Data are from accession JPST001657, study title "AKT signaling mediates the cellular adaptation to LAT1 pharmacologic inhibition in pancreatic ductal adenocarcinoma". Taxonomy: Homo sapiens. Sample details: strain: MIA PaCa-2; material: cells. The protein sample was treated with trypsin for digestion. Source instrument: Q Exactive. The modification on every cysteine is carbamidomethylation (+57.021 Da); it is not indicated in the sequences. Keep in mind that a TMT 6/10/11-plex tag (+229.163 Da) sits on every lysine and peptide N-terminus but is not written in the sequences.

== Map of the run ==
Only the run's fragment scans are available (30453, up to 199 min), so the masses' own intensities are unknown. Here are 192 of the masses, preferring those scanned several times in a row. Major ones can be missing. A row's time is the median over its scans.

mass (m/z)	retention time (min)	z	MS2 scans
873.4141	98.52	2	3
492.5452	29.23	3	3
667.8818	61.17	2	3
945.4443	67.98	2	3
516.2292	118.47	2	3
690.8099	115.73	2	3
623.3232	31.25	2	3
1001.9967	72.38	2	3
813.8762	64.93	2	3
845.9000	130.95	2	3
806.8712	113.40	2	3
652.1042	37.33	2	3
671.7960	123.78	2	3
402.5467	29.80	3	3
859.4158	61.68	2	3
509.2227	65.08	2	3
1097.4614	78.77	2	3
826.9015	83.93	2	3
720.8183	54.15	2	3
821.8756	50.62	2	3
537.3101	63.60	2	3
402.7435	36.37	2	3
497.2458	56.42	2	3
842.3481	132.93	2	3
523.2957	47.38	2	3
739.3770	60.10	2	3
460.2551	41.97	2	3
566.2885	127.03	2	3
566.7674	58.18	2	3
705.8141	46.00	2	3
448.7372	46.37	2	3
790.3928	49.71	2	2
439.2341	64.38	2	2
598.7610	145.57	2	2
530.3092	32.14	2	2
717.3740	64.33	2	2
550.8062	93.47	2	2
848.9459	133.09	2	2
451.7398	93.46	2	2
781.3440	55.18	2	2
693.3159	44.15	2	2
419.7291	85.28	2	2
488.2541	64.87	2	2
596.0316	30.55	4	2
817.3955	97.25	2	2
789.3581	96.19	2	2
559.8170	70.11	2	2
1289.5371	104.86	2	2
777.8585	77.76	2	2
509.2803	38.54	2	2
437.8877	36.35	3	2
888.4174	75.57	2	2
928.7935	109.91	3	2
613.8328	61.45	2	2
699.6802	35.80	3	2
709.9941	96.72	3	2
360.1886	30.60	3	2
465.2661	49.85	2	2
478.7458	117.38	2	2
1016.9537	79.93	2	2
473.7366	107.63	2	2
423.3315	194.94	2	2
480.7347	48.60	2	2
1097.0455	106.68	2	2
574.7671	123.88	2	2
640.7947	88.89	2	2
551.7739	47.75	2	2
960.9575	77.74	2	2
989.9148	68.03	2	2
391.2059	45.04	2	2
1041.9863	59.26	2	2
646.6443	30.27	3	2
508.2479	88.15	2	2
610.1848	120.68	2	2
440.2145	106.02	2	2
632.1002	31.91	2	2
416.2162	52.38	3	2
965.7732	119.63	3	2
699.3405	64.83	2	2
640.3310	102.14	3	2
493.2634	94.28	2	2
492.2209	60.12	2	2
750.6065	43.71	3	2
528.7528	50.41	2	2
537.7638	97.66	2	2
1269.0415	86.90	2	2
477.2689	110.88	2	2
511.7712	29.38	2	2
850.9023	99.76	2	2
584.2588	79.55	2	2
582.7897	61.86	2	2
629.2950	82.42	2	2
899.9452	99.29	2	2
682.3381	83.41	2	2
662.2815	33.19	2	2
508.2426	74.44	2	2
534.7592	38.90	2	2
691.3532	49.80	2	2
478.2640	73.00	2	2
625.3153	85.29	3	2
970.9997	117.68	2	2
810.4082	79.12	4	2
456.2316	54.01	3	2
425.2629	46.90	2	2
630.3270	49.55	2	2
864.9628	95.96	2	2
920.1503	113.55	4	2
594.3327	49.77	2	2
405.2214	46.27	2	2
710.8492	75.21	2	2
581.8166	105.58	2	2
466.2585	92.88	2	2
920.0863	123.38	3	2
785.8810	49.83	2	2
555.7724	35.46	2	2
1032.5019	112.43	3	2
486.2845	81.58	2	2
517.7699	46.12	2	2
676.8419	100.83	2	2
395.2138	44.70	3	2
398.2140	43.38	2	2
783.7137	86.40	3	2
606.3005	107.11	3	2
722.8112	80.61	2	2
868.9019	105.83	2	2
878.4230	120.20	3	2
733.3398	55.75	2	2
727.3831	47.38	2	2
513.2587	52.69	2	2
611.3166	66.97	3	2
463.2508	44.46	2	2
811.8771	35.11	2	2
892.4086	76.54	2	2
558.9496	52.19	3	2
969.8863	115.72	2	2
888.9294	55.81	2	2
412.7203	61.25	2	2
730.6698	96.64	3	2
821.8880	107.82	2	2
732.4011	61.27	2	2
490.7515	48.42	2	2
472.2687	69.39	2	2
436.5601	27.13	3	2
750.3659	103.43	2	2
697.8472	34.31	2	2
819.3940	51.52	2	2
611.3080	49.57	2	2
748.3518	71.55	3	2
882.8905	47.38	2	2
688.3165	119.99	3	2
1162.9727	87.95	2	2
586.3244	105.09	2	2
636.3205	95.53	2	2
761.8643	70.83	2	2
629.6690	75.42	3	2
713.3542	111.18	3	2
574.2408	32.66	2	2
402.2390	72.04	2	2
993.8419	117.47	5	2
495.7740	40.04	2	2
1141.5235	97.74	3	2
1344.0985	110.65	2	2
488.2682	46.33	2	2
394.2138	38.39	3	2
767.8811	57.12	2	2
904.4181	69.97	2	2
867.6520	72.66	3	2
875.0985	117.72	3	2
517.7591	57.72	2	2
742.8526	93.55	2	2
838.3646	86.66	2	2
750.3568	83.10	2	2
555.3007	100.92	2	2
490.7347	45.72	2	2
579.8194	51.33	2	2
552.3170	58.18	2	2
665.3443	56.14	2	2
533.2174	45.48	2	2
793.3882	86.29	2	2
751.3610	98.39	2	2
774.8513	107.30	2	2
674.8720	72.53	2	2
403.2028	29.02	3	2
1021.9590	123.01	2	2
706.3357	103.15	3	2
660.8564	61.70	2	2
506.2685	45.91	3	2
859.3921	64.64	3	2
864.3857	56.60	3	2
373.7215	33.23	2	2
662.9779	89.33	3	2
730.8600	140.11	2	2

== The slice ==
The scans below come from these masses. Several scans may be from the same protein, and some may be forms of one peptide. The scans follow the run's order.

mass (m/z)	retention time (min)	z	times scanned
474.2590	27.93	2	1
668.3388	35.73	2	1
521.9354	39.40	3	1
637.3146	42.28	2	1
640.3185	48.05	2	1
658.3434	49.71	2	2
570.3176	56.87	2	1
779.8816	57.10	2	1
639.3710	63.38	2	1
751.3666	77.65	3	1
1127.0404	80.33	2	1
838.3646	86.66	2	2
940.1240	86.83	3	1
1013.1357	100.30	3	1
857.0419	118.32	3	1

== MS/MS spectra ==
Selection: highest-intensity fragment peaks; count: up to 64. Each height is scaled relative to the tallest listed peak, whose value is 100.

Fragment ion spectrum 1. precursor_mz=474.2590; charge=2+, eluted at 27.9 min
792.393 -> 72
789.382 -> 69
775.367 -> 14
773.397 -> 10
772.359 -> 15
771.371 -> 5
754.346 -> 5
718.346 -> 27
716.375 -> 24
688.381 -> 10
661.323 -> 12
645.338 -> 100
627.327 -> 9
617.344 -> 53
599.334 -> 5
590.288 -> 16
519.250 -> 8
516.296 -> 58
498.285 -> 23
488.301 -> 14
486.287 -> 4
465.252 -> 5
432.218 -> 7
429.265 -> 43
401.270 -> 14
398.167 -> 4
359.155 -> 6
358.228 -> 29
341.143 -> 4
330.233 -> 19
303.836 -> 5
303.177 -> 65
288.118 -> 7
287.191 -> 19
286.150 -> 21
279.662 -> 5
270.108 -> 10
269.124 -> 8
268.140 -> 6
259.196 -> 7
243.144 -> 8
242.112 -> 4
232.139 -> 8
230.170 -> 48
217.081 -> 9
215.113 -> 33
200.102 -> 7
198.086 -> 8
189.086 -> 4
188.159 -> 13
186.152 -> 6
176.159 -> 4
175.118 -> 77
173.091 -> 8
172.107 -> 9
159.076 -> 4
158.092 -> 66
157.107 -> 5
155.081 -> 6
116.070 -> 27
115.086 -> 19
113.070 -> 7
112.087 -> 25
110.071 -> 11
Possible sequences:
#1 GAASEAGR: 0.99
Protein: Protein FAM50A (FAM50A, Q14320)
Fragment annotation: 112.087 imm R-NH3 | 157.107 y1-H2O | 158.092 y1-NH3 | 159.076 int(AS) | 175.118 y1 | 189.086 int(SE-CO) | 215.113 y2-NH3 | 217.081 int(SE) | 230.170 intact tag | 232.139 y2 | 259.196 a1 | 270.108 int(ASE-H2O) | 286.150 y3-NH3 | 287.191 b1 | 288.118 int(ASE) | 303.177 y3 | 330.233 a2 | 358.228 b2 | 359.155 int(AASE) | 401.270 a3 | 429.265 b3 | 432.218 y4 | 465.252 precursor-H2O^2+ | 488.301 a4 | 498.285 b4-H2O | 516.296 b4 | 519.250 y5 | 590.288 y6 | 617.344 a5 | 627.327 b5-H2O | 645.338 b5 | 661.323 y7 | 688.381 a6 | 716.375 b6 | 773.397 b7

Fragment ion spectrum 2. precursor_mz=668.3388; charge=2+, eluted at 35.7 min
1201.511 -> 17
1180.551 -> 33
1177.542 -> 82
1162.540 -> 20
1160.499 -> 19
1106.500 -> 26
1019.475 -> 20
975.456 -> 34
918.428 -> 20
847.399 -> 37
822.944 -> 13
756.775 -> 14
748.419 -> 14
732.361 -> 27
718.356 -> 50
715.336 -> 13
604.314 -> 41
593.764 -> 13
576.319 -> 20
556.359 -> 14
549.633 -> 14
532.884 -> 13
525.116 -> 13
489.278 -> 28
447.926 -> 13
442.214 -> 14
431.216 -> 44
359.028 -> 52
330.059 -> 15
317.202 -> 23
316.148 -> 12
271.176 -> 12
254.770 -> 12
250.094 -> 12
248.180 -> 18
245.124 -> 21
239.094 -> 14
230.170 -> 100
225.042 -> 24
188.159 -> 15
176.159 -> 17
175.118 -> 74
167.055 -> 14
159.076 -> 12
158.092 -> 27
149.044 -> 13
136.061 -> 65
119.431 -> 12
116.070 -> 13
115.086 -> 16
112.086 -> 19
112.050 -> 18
Possible sequences:
#1 STGENEQVSR: 0.99
Protein: Transcription factor IIIB 50 kDa subunit (BRF2, Q9HAW0)
Fragment annotation: 112.086 imm R-NH3 | 158.092 y1-NH3 | 175.118 y1 | 230.170 intact tag | 245.124 y2-NH3 | 317.202 b1 | 489.278 y4 | 576.319 a4 | 604.314 b4 | 715.336 y6-NH3 | 718.356 b5 | 732.361 y6 | 847.399 b6 | 918.428 y8 | 975.456 b7 | 1019.475 y9

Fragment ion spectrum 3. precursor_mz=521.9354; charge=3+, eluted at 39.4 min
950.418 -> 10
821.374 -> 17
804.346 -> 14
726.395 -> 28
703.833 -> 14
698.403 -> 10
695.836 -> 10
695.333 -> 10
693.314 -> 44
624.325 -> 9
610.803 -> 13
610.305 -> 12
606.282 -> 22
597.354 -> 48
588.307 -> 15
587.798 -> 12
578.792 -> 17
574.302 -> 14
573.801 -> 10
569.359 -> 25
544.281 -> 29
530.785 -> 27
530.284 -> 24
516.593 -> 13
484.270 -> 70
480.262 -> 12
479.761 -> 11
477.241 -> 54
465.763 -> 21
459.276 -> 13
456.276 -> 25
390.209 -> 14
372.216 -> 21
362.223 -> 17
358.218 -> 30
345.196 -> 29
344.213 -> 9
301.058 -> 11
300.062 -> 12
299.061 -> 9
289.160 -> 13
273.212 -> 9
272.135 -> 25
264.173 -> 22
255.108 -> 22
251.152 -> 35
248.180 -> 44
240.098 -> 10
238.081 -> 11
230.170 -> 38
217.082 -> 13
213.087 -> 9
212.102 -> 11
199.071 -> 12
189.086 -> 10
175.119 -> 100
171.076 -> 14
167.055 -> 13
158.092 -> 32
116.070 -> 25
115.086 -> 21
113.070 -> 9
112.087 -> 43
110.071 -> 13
Possible sequences:
#1 DRLEQSESTNR: 0.99
Protein: Outer dense fiber protein 2 (ODF2, Q5BJF6)
Fragment annotation: 112.087 imm R-NH3 | 158.092 y1-NH3 | 171.076 int(ST-H2O) | 175.119 y1 | 189.086 int(ST) | 199.071 int(SE-H2O) | 217.082 int(SE) | 230.170 intact tag | 251.152 b2^2+ | 272.135 y2-NH3 | 289.160 y2 | 345.196 b1 | 372.216 b4^2+ | 390.209 y3 | 477.241 y4 | 479.761 b6^2+ | 480.262 b6^2+ isotope | 484.270 b2-NH3 | 544.281 b7^2+ | 578.792 b8-H2O^2+ | 587.798 b8^2+ | 597.354 b3-NH3 | 606.282 y5 | 610.305 y10^2+ | 610.803 y10^2+ isotope | 693.314 y6 | 726.395 b4-NH3 | 804.346 y7-NH3 | 821.374 y7 | 950.418 y8

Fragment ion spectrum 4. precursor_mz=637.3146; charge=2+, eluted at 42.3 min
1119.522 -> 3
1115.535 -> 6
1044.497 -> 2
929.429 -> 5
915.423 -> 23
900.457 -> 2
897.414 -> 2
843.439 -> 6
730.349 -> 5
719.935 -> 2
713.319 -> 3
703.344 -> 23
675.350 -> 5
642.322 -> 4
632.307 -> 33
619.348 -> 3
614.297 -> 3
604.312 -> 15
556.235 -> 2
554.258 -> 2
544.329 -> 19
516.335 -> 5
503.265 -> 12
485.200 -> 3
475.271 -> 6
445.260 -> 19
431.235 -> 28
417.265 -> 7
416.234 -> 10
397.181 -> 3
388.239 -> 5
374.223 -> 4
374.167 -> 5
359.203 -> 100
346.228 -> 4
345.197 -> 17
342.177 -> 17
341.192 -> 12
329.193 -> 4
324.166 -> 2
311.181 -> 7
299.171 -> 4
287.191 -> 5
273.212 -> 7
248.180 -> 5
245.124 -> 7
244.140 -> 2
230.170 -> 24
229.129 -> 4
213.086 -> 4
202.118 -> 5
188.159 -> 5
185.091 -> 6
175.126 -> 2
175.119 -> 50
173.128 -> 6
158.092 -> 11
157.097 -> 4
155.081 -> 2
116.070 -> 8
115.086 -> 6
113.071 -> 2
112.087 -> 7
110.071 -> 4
Possible sequences:
#1 DASEAPDPSR: 0.99
Protein: Transcription elongation factor A protein 2 (TCEA2, Q15560)
Fragment annotation: 112.087 imm R-NH3 | 157.097 int(PS-CO) | 158.092 y1-NH3 | 175.119 y1 | 185.091 int(PS) | 213.086 int(PD) | 230.170 intact tag | 244.140 y2-H2O | 245.124 y2-NH3 | 341.192 y3-H2O | 342.177 y3-NH3 | 345.197 b1 | 359.203 y3 | 388.239 a2 | 416.234 b2 | 475.271 a3 | 503.265 b3 | 554.258 y5-NH3 | 604.312 a4 | 614.297 b4-H2O | 632.307 b4 | 642.322 y6 | 675.350 a5 | 703.344 b5 | 897.414 b7-H2O | 915.423 b7 | 929.429 y9

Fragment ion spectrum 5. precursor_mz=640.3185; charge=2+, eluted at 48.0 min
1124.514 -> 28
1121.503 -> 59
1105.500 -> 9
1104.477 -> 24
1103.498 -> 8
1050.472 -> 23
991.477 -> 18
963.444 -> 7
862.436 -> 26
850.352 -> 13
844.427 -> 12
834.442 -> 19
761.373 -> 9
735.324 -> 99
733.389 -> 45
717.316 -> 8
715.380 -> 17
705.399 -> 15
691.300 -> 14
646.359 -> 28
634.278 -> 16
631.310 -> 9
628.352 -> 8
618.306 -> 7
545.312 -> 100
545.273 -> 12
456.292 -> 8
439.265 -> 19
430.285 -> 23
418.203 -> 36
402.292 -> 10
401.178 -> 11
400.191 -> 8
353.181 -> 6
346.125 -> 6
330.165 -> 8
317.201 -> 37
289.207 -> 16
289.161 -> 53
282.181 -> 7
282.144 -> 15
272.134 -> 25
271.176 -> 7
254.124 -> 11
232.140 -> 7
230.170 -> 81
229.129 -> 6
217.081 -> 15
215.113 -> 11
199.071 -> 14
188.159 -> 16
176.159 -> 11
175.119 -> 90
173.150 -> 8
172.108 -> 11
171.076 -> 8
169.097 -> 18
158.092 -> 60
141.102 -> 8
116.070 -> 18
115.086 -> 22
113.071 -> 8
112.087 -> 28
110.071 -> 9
Possible sequences:
#1 SLDTSEEGGR: 0.99
Protein: Condensin complex subunit 3 (NCAPG, Q9BPX3)
Fragment annotation: 112.087 imm R-NH3 | 158.092 y1-NH3 | 175.119 y1 | 199.071 int(DT-H2O) | 215.113 y2-NH3 | 217.081 int(DT) | 230.170 intact tag | 232.140 y2 | 272.134 y3-NH3 | 289.161 y3 | 289.207 a1 | 317.201 b1 | 330.165 int(LDT) | 346.125 int(SEE) | 400.191 y4-H2O | 401.178 y4-NH3 | 402.292 a2 | 418.203 y4 | 430.285 b2 | 545.312 b3 | 628.352 b4-H2O | 631.310 precursor-H2O^2+ | 634.278 y6 | 646.359 b4 | 705.399 a5 | 715.380 b5-H2O | 717.316 y7-H2O | 733.389 b5 | 735.324 y7 | 834.442 a6 | 844.427 b6-H2O | 850.352 y8 | 862.436 b6 | 963.444 y9 | 991.477 b7

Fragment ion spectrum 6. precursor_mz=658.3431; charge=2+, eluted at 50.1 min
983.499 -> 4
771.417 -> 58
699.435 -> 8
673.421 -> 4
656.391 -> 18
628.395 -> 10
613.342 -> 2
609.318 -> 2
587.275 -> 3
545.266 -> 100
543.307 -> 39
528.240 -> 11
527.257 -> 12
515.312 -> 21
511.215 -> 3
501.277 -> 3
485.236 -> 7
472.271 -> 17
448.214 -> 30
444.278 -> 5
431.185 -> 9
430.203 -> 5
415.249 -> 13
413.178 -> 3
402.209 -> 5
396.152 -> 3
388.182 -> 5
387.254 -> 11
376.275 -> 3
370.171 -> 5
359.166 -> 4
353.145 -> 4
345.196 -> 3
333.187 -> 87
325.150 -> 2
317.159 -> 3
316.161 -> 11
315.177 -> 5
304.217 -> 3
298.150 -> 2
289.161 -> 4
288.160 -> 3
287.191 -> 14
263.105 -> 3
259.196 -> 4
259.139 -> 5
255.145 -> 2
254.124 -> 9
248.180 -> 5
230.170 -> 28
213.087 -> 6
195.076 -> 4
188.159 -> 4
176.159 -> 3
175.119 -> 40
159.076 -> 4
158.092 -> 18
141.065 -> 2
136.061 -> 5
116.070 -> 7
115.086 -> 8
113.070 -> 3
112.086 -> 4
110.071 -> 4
Possible sequences:
#1 GQGALDPN[Deamidated]GTR: 0.99
Protein: Chromobox protein homolog 8 (CBX8, Q9HC52)
Fragment annotation: 112.086 imm R-NH3 | 141.065 int(GT-H2O) | 158.092 y1-NH3 | 159.076 int(GT) | 175.119 y1 | 213.087 int(DP) | 230.170 intact tag | 259.139 y2-NH3 | 259.196 a1 | 287.191 b1 | 315.177 y3-H2O | 316.161 y3-NH3 | 333.187 y3 | 387.254 a2 | 415.249 b2 | 430.203 y4-H2O | 431.185 y4-NH3 | 444.278 a3 | 448.214 y4 | 472.271 b3 | 515.312 a4 | 527.257 y5-H2O | 528.240 y5-NH3 | 543.307 b4 | 545.266 y5 | 628.395 a5 | 656.391 b5 | 771.417 b6 | 983.499 b8

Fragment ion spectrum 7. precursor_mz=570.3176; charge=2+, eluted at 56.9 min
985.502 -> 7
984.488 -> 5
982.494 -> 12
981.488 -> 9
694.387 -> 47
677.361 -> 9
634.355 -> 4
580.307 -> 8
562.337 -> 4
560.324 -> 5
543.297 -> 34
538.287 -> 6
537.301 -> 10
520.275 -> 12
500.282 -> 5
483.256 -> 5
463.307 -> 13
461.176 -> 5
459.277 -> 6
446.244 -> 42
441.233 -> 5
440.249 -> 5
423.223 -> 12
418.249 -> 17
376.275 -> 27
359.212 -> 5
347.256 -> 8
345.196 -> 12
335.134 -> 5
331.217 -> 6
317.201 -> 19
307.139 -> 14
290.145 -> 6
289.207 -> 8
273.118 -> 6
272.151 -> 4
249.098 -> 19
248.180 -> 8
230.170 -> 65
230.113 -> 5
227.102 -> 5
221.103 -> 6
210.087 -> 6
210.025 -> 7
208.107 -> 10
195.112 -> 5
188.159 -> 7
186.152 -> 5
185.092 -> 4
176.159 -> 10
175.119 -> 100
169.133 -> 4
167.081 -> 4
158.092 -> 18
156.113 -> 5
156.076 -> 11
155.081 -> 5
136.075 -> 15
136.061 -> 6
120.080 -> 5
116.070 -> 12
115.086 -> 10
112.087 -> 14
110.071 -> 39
Possible sequences:
#1 SEPPPLDR: 0.85
Protein: Large ribosomal subunit protein mL37 (MRPL37, Q9BZE1)
Fragment annotation: 112.087 imm R-NH3 | 158.092 y1-NH3 | 175.119 y1 | 230.170 intact tag | 273.118 y2-NH3 | 289.207 a1 | 290.145 y2 | 317.201 b1 | 418.249 a2 | 423.223 int(PPLD) | 446.244 b2 | 483.256 y4-NH3 | 500.282 y4 | 520.275 int(PPPLD) | 543.297 b3 | 580.307 y5-NH3 | 677.361 y6-NH3 | 694.387 y6

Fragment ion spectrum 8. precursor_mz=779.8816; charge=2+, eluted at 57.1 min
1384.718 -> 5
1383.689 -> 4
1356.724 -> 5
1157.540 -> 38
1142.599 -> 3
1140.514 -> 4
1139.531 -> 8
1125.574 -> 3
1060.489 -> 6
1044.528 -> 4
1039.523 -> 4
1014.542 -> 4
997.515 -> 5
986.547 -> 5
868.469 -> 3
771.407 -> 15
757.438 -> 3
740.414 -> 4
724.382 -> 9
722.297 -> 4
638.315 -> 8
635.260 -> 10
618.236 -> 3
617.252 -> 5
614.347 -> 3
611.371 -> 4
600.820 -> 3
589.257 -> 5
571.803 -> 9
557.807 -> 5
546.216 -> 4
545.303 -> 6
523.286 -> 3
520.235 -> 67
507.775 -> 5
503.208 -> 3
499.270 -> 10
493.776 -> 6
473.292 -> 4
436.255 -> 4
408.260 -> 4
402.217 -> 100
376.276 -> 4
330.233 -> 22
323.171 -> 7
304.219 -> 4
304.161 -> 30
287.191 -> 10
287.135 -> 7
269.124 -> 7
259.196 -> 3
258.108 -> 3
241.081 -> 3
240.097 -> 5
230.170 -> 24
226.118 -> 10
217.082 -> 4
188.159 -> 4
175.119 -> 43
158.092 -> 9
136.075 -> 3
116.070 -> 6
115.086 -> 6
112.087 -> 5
Possible sequences:
#1 GDPPQLSN[Deamidated]SEER: 0.99
Protein: Dual specificity mitogen-activated protein kinase kinase 4 (MAP2K4, P45985)
Fragment annotation: 112.087 imm R-NH3 | 158.092 y1-NH3 | 175.119 y1 | 217.082 int(SE) | 226.118 int(PQ) | 230.170 intact tag | 259.196 a1 | 287.135 y2-NH3 | 287.191 b1 | 304.161 y2 | 323.171 int(PPQ) | 402.217 b2 | 436.255 int(PPQL) | 499.270 b3 | 503.208 y4-NH3 | 520.235 y4 | 523.286 int(PPQLS) | 617.252 y5-H2O | 618.236 y5-NH3 | 635.260 y5 | 638.315 int(PPQLSN[Deamidated]) | 722.297 y6 | 724.382 b5 | 1039.523 b8 | 1060.489 y9 | 1139.531 y10-H2O | 1140.514 y10-NH3 | 1157.540 y10

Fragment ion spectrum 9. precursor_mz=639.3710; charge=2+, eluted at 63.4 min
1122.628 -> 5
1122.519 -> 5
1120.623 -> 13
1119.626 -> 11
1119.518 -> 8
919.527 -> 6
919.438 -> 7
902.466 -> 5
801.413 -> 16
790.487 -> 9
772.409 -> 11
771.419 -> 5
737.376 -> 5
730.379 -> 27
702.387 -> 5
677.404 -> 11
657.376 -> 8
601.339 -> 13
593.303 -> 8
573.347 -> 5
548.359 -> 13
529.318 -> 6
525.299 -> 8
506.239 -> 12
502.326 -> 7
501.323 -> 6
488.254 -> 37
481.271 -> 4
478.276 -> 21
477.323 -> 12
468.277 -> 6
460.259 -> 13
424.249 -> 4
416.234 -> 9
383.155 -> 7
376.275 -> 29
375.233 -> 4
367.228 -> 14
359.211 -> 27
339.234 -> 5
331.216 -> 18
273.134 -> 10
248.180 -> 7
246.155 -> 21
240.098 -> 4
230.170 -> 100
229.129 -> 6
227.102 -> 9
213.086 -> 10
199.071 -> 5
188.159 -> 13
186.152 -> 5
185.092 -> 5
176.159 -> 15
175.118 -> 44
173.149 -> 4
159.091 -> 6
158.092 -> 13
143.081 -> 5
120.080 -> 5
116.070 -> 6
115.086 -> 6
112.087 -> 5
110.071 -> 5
Possible sequences:
#1 EEIEATK: 0.50
#2 EELEATK: 0.50
I/L variants: identical fragment masses.
Protein: Large ribosomal subunit protein mL37 (MRPL37, Q9BZE1) (or a close relative)
Fragment annotation for the leading candidate: 230.170 intact tag | 331.216 a1 | 359.211 b1 | 376.275 y1 | 460.259 a2 | 477.323 y2 | 488.254 b2 | 548.359 y3 | 573.347 a3 | 601.339 b3 | 677.404 y4 | 702.387 a4 | 730.379 b4 | 790.487 y5 | 801.413 b5 | 902.466 b6 | 919.527 y6
Probably co-isolated: EGLQNMEAR/2 at m/z 638.83, with 175.118 y1 | 246.155 y2 | 416.234 b2 | 506.239 y4 | 529.318 b3 | 657.376 b4 | 771.419 b5

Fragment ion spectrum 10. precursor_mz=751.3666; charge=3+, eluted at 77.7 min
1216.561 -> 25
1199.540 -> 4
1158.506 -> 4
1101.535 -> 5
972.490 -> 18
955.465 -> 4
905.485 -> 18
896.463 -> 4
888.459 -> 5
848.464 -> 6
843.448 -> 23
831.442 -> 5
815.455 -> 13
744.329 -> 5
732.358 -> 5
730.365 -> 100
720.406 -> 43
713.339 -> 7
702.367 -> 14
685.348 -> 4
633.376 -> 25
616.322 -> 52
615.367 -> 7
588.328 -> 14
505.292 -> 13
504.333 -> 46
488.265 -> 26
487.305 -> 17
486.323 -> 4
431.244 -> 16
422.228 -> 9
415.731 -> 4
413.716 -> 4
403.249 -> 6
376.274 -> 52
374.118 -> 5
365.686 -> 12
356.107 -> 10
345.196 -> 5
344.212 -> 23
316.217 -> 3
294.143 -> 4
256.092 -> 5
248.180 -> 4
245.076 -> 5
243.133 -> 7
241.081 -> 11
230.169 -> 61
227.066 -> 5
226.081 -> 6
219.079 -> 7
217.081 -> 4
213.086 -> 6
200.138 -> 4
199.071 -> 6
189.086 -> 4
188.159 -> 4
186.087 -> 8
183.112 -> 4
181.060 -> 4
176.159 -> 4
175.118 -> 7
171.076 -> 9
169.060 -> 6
Possible sequences:
#1 NSGQNLEEDMGQSEQK: 0.99
Protein: GrpE protein homolog 1, mitochondrial (GRPEL1, Q9HAV7)
Fragment annotation: 186.087 int(GQ) | 189.086 int(SE-CO) | 199.071 int(SE-H2O) | 217.081 int(SE) | 227.066 int(ED-H2O) | 230.169 intact tag | 243.133 int(LE) | 245.076 int(ED) | 316.217 a1 | 344.212 b1 | 356.107 int(EED-H2O) | 374.118 int(EED) | 376.274 y1 | 403.249 a2 | 415.731 y5-H2O^2+ | 431.244 b2 | 486.323 y2-H2O | 487.305 y2-NH3 | 488.265 b3 | 504.333 y2 | 588.328 a4 | 615.367 y3-H2O | 616.322 b4 | 633.376 y3 | 702.367 a5 | 713.339 b5-NH3 | 720.406 y4 | 730.365 b5 | 815.455 a6 | 831.442 y5-NH3 | 843.448 b6 | 848.464 y5 | 888.459 y6-NH3 | 905.485 y6 | 955.465 b7-NH3 | 972.490 b7 | 1101.535 b8 | 1199.540 b9-NH3 | 1216.561 b9

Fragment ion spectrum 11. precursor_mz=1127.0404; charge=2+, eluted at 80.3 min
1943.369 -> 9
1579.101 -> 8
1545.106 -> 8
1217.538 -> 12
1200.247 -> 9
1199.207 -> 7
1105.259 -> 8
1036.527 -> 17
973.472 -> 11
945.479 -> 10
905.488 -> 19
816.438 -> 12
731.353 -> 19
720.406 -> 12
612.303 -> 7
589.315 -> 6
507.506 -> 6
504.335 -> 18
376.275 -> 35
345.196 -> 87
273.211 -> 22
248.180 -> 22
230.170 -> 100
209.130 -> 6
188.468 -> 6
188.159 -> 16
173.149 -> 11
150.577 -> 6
Against scan 10, the neutral mass is about 0.99 Da heavier. Shared peaks include scan 10's y1, y2, y4 and y6. Moved by the same mass: scan 10's b1 to 345.196, b5 to 731.353, b7 to 973.472, b9 to 1217.538.
Possible sequences:
#1 N[Deamidated]SGQNLEEDMGQSEQK: 0.95
Protein: GrpE protein homolog 1, mitochondrial (GRPEL1, Q9HAV7)
Fragment annotation: 230.170 intact tag | 345.196 b1 | 376.275 y1 | 504.335 y2 | 720.406 y4 | 731.353 b5 | 905.488 y6 | 945.479 a7 | 973.472 b7 | 1036.527 y7 | 1217.538 b9

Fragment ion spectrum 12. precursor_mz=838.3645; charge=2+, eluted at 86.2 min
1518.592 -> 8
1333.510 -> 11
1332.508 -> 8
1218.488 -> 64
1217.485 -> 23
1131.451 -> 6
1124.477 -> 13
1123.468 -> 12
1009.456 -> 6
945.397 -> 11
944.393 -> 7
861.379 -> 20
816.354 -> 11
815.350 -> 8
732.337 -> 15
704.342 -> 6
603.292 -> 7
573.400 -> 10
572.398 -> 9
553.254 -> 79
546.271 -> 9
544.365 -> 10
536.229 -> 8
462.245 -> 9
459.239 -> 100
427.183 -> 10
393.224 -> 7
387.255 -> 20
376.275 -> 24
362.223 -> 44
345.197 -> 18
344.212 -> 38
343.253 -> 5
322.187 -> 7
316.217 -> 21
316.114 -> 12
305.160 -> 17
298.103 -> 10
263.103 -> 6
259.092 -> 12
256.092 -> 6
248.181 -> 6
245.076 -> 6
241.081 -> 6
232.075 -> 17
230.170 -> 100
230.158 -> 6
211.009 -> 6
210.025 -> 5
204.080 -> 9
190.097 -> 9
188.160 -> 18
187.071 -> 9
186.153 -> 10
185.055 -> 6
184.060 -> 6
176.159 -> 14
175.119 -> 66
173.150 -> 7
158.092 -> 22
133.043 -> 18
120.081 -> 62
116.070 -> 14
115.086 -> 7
Possible sequences:
#1 NN[Deamidated]SGEEFDCAFR: 0.95
Protein: RNA cytosine C(5)-methyltransferase NSUN2 (NSUN2, Q08J23)
Fragment annotation: 120.081 imm F | 133.043 imm C(cam) | 158.092 y1-NH3 | 175.119 y1 | 187.071 int(GE) | 204.080 int(CA-CO) | 230.170 intact tag | 232.075 int(CA) | 241.081 int(EE-H2O) | 259.092 int(EE) | 263.103 int(FD) | 298.103 int(GEE-H2O) | 305.160 y2-NH3 | 316.114 int(GEE) | 316.217 a1 | 322.187 y2 | 344.212 b1 | 393.224 y3 | 459.239 b2 | 536.229 y4-NH3 | 546.271 b3 | 553.254 y4 | 603.292 b4 | 704.342 a5 | 732.337 b5 | 815.350 y6 | 861.379 b6 | 944.393 y7 | 1123.468 b8 | 1124.477 b8 isotope | 1217.485 y10 | 1332.508 y11 | 1333.510 y11 isotope

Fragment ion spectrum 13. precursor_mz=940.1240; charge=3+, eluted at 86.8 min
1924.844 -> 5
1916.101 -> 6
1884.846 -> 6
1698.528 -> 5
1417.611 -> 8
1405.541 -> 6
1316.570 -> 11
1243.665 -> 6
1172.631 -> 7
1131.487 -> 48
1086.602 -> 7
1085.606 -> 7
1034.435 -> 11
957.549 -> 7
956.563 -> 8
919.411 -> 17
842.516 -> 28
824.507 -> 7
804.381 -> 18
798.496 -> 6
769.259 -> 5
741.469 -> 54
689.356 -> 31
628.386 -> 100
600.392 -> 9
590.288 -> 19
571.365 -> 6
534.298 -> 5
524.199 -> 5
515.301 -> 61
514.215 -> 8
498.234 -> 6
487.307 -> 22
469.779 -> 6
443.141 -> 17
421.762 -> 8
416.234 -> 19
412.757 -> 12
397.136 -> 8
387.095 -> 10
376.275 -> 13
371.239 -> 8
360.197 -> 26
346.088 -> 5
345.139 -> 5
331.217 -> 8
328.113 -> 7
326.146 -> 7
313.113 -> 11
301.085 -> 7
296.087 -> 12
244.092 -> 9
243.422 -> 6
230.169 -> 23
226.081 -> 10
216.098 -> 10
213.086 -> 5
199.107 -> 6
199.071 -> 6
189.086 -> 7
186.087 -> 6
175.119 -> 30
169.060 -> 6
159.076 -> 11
Possible sequences:
#1 EGVILTNESAASTGQPDN[Deamidated]DVTEGQR: 0.99
Protein: RNA cytosine C(5)-methyltransferase NSUN2 (NSUN2, Q08J23)
Fragment annotation: 159.076 int(SA) | 175.119 y1 | 186.087 int(GQ) | 189.086 int(ST) | 213.086 int(PD) | 216.098 int(TN) | 226.081 int(NE-H2O) | 230.169 intact tag | 244.092 int(NE) | 328.113 int(PDN[Deamidated]) | 331.217 a1 | 345.139 int(TNE) | 346.088 int(DN[Deamidated]D) | 360.197 y3 | 416.234 b2 | 443.141 int(PDN[Deamidated]D) | 487.307 a3 | 515.301 b3 | 590.288 y5 | 600.392 a4 | 628.386 b4 | 689.356 y6 | 741.469 b5 | 804.381 y7 | 824.507 b6-H2O | 842.516 b6 | 919.411 y8 | 956.563 b7 | 1034.435 y9 | 1085.606 b8 | 1086.602 b8 isotope | 1131.487 y10 | 1172.631 b9 | 1243.665 b10 | 1316.570 y12 | 1417.611 y13

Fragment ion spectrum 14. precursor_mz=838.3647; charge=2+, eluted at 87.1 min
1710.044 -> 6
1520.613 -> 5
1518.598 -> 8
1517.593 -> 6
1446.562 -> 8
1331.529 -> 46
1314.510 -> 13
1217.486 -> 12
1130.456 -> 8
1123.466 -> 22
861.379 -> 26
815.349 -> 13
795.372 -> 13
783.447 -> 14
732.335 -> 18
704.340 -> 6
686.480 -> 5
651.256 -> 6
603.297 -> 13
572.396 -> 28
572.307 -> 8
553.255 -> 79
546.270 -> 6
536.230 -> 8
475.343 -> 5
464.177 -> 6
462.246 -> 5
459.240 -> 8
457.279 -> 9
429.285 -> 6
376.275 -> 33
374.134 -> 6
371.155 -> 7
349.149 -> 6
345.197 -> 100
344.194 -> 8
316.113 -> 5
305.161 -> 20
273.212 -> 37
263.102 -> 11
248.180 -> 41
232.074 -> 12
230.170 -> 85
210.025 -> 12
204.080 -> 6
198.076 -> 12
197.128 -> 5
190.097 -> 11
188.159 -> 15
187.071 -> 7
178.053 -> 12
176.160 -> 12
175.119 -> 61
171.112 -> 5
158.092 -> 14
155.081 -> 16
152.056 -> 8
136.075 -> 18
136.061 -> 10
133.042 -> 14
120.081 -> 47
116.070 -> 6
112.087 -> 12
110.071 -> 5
The same precursor as scan 12. A modification may sit on another residue here, which would move the fragments between the two sites. The peaks in common include that scan's b4, b5, b6, b8, y1, y4, y6 and y10.
Possible sequences:
#1 N[Deamidated]NSGEEFDCAFR: 0.99
Protein: RNA cytosine C(5)-methyltransferase NSUN2 (NSUN2, Q08J23)
Fragment annotation: 112.087 imm R-NH3 | 120.081 imm F | 133.042 imm C(cam) | 158.092 y1-NH3 | 175.119 y1 | 187.071 int(GE) | 204.080 int(CA-CO) | 230.170 intact tag | 232.074 int(CA) | 263.102 int(FD) | 305.161 y2-NH3 | 316.113 int(GEE) | 345.197 b1 | 459.240 b2 | 536.230 y4-NH3 | 546.270 b3 | 553.255 y4 | 603.297 b4 | 651.256 y5-NH3 | 704.340 a5 | 732.335 b5 | 815.349 y6 | 861.379 b6 | 1123.466 b8 | 1130.456 y9 | 1217.486 y10 | 1314.510 y11-NH3 | 1331.529 y11

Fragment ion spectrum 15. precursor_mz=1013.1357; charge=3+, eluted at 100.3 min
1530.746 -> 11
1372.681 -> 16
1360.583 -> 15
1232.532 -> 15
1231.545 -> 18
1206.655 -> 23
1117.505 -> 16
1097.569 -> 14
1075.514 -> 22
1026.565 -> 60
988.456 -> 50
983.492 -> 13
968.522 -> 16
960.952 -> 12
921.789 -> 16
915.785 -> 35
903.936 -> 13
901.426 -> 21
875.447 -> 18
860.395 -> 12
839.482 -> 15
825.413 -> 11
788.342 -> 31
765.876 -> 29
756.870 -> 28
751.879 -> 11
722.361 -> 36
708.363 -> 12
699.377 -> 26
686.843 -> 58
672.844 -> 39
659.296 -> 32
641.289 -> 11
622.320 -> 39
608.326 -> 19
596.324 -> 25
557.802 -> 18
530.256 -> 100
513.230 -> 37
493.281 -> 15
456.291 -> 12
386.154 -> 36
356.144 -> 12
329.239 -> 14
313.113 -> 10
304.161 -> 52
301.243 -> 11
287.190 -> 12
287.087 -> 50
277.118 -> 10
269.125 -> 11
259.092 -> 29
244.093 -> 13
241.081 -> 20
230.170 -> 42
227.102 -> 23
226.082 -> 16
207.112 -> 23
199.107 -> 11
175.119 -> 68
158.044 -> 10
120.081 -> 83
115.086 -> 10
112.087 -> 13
Possible sequences:
#1 VIREEEEEEASFENESIEEPEER: 0.99
Protein: Paraneoplastic antigen Ma2 (PNMA2, Q9UL42)
Fragment annotation: 112.087 imm R-NH3 | 120.081 imm F | 175.119 y1 | 199.107 int(EP-CO) | 226.082 int(EN-H2O) | 227.102 int(EP) | 230.170 intact tag | 241.081 int(EE-H2O) | 244.093 int(EN) | 259.092 int(EE) | 277.118 int(FE) | 301.243 a1 | 304.161 y2 | 329.239 b1 | 356.144 int(EEP) | 493.281 b6^2+ | 513.230 y4-NH3 | 530.256 y4 | 557.802 b7^2+ | 622.320 b8^2+ | 641.289 y5-H2O | 659.296 y5 | 686.843 b9^2+ | 722.361 b10^2+ | 756.870 b11-H2O^2+ | 765.876 b11^2+ | 788.342 y6 | 839.482 b5-NH3 | 901.426 y7 | 903.936 b13^2+ | 960.952 b14^2+ | 968.522 b6-NH3 | 988.456 y8 | 1097.569 b7-NH3 | 1117.505 y9 | 1231.545 y10 | 1360.583 y11 | 1372.681 b9 | 1530.746 b11

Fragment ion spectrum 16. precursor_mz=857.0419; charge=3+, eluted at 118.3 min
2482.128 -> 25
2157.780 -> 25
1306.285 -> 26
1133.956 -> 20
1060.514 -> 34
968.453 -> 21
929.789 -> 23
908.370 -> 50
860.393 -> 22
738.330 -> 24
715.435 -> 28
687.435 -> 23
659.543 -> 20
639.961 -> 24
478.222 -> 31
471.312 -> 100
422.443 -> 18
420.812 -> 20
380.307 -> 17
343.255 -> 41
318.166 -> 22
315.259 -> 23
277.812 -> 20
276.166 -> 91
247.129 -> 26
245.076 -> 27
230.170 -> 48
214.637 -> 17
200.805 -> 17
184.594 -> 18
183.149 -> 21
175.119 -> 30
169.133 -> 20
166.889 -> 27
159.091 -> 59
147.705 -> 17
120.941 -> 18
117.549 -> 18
Possible sequences:
#1 IQPFDDDEDEDIWEDSDTR: 0.90
Protein: Serine/threonine-protein phosphatase 6 regulatory subunit 2 (PPP6R2, O75170)
Fragment annotation: 159.091 imm W | 175.119 y1 | 230.170 intact tag | 245.076 int(DE) | 276.166 y2 | 315.259 a1 | 343.255 b1 | 471.312 b2 | 478.222 y4 | 687.435 a4 | 715.435 b4 | 908.370 y7 | 1060.514 b7

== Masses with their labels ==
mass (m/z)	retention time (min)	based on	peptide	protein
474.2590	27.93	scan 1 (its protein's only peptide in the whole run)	GAASEAGR	FAM50A (rests on one peptide)
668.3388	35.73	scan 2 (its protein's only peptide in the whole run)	STGENEQVSR	BRF2 (rests on one peptide)
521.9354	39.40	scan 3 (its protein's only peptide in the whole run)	DRLEQSESTNR	ODF2 (rests on one peptide)
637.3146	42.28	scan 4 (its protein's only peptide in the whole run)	DASEAPDPSR	TCEA2 (rests on one peptide)
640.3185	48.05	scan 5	SLDTSEEGGR	NCAPG
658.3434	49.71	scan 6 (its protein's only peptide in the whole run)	GQGALDPN[Deamidated]GTR	CBX8 (rests on one peptide)
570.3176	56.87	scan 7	SEPPPLDR	MRPL37
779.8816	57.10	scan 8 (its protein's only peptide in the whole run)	GDPPQLSN[Deamidated]SEER	MAP2K4 (rests on one peptide)
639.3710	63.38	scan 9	EEIEATK (I or L uncertain)	MRPL37 (or a close relative)
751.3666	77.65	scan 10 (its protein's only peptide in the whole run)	NSGQNLEEDMGQSEQK	GRPEL1 (rests on one peptide)
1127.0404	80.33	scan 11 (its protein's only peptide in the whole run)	N[Deamidated]SGQNLEEDMGQSEQK	GRPEL1 (rests on one peptide)
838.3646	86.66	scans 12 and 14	N[Deamidated]NSGEEFDCAFR	NSUN2
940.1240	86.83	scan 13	EGVILTNESAASTGQPDN[Deamidated]DVTEGQR	NSUN2
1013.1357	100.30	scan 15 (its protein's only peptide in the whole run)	VIREEEEEEASFENESIEEPEER	PNMA2 (rests on one peptide)
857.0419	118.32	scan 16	IQPFDDDEDEDIWEDSDTR	PPP6R2

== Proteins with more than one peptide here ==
- Scans 7 and 9: 2 peptides of Large ribosomal subunit protein mL37 (MRPL37, Q9BZE1). These scans cover residues 41-48 and 243-249 of its 423 residues. 1 of the peptides could also come from a close relative.
- Scans 12, 13 and 14: 2 peptides of RNA cytosine C(5)-methyltransferase NSUN2 (NSUN2, Q08J23). These scans cover residues 591-602 and 713-737 of its 767 residues.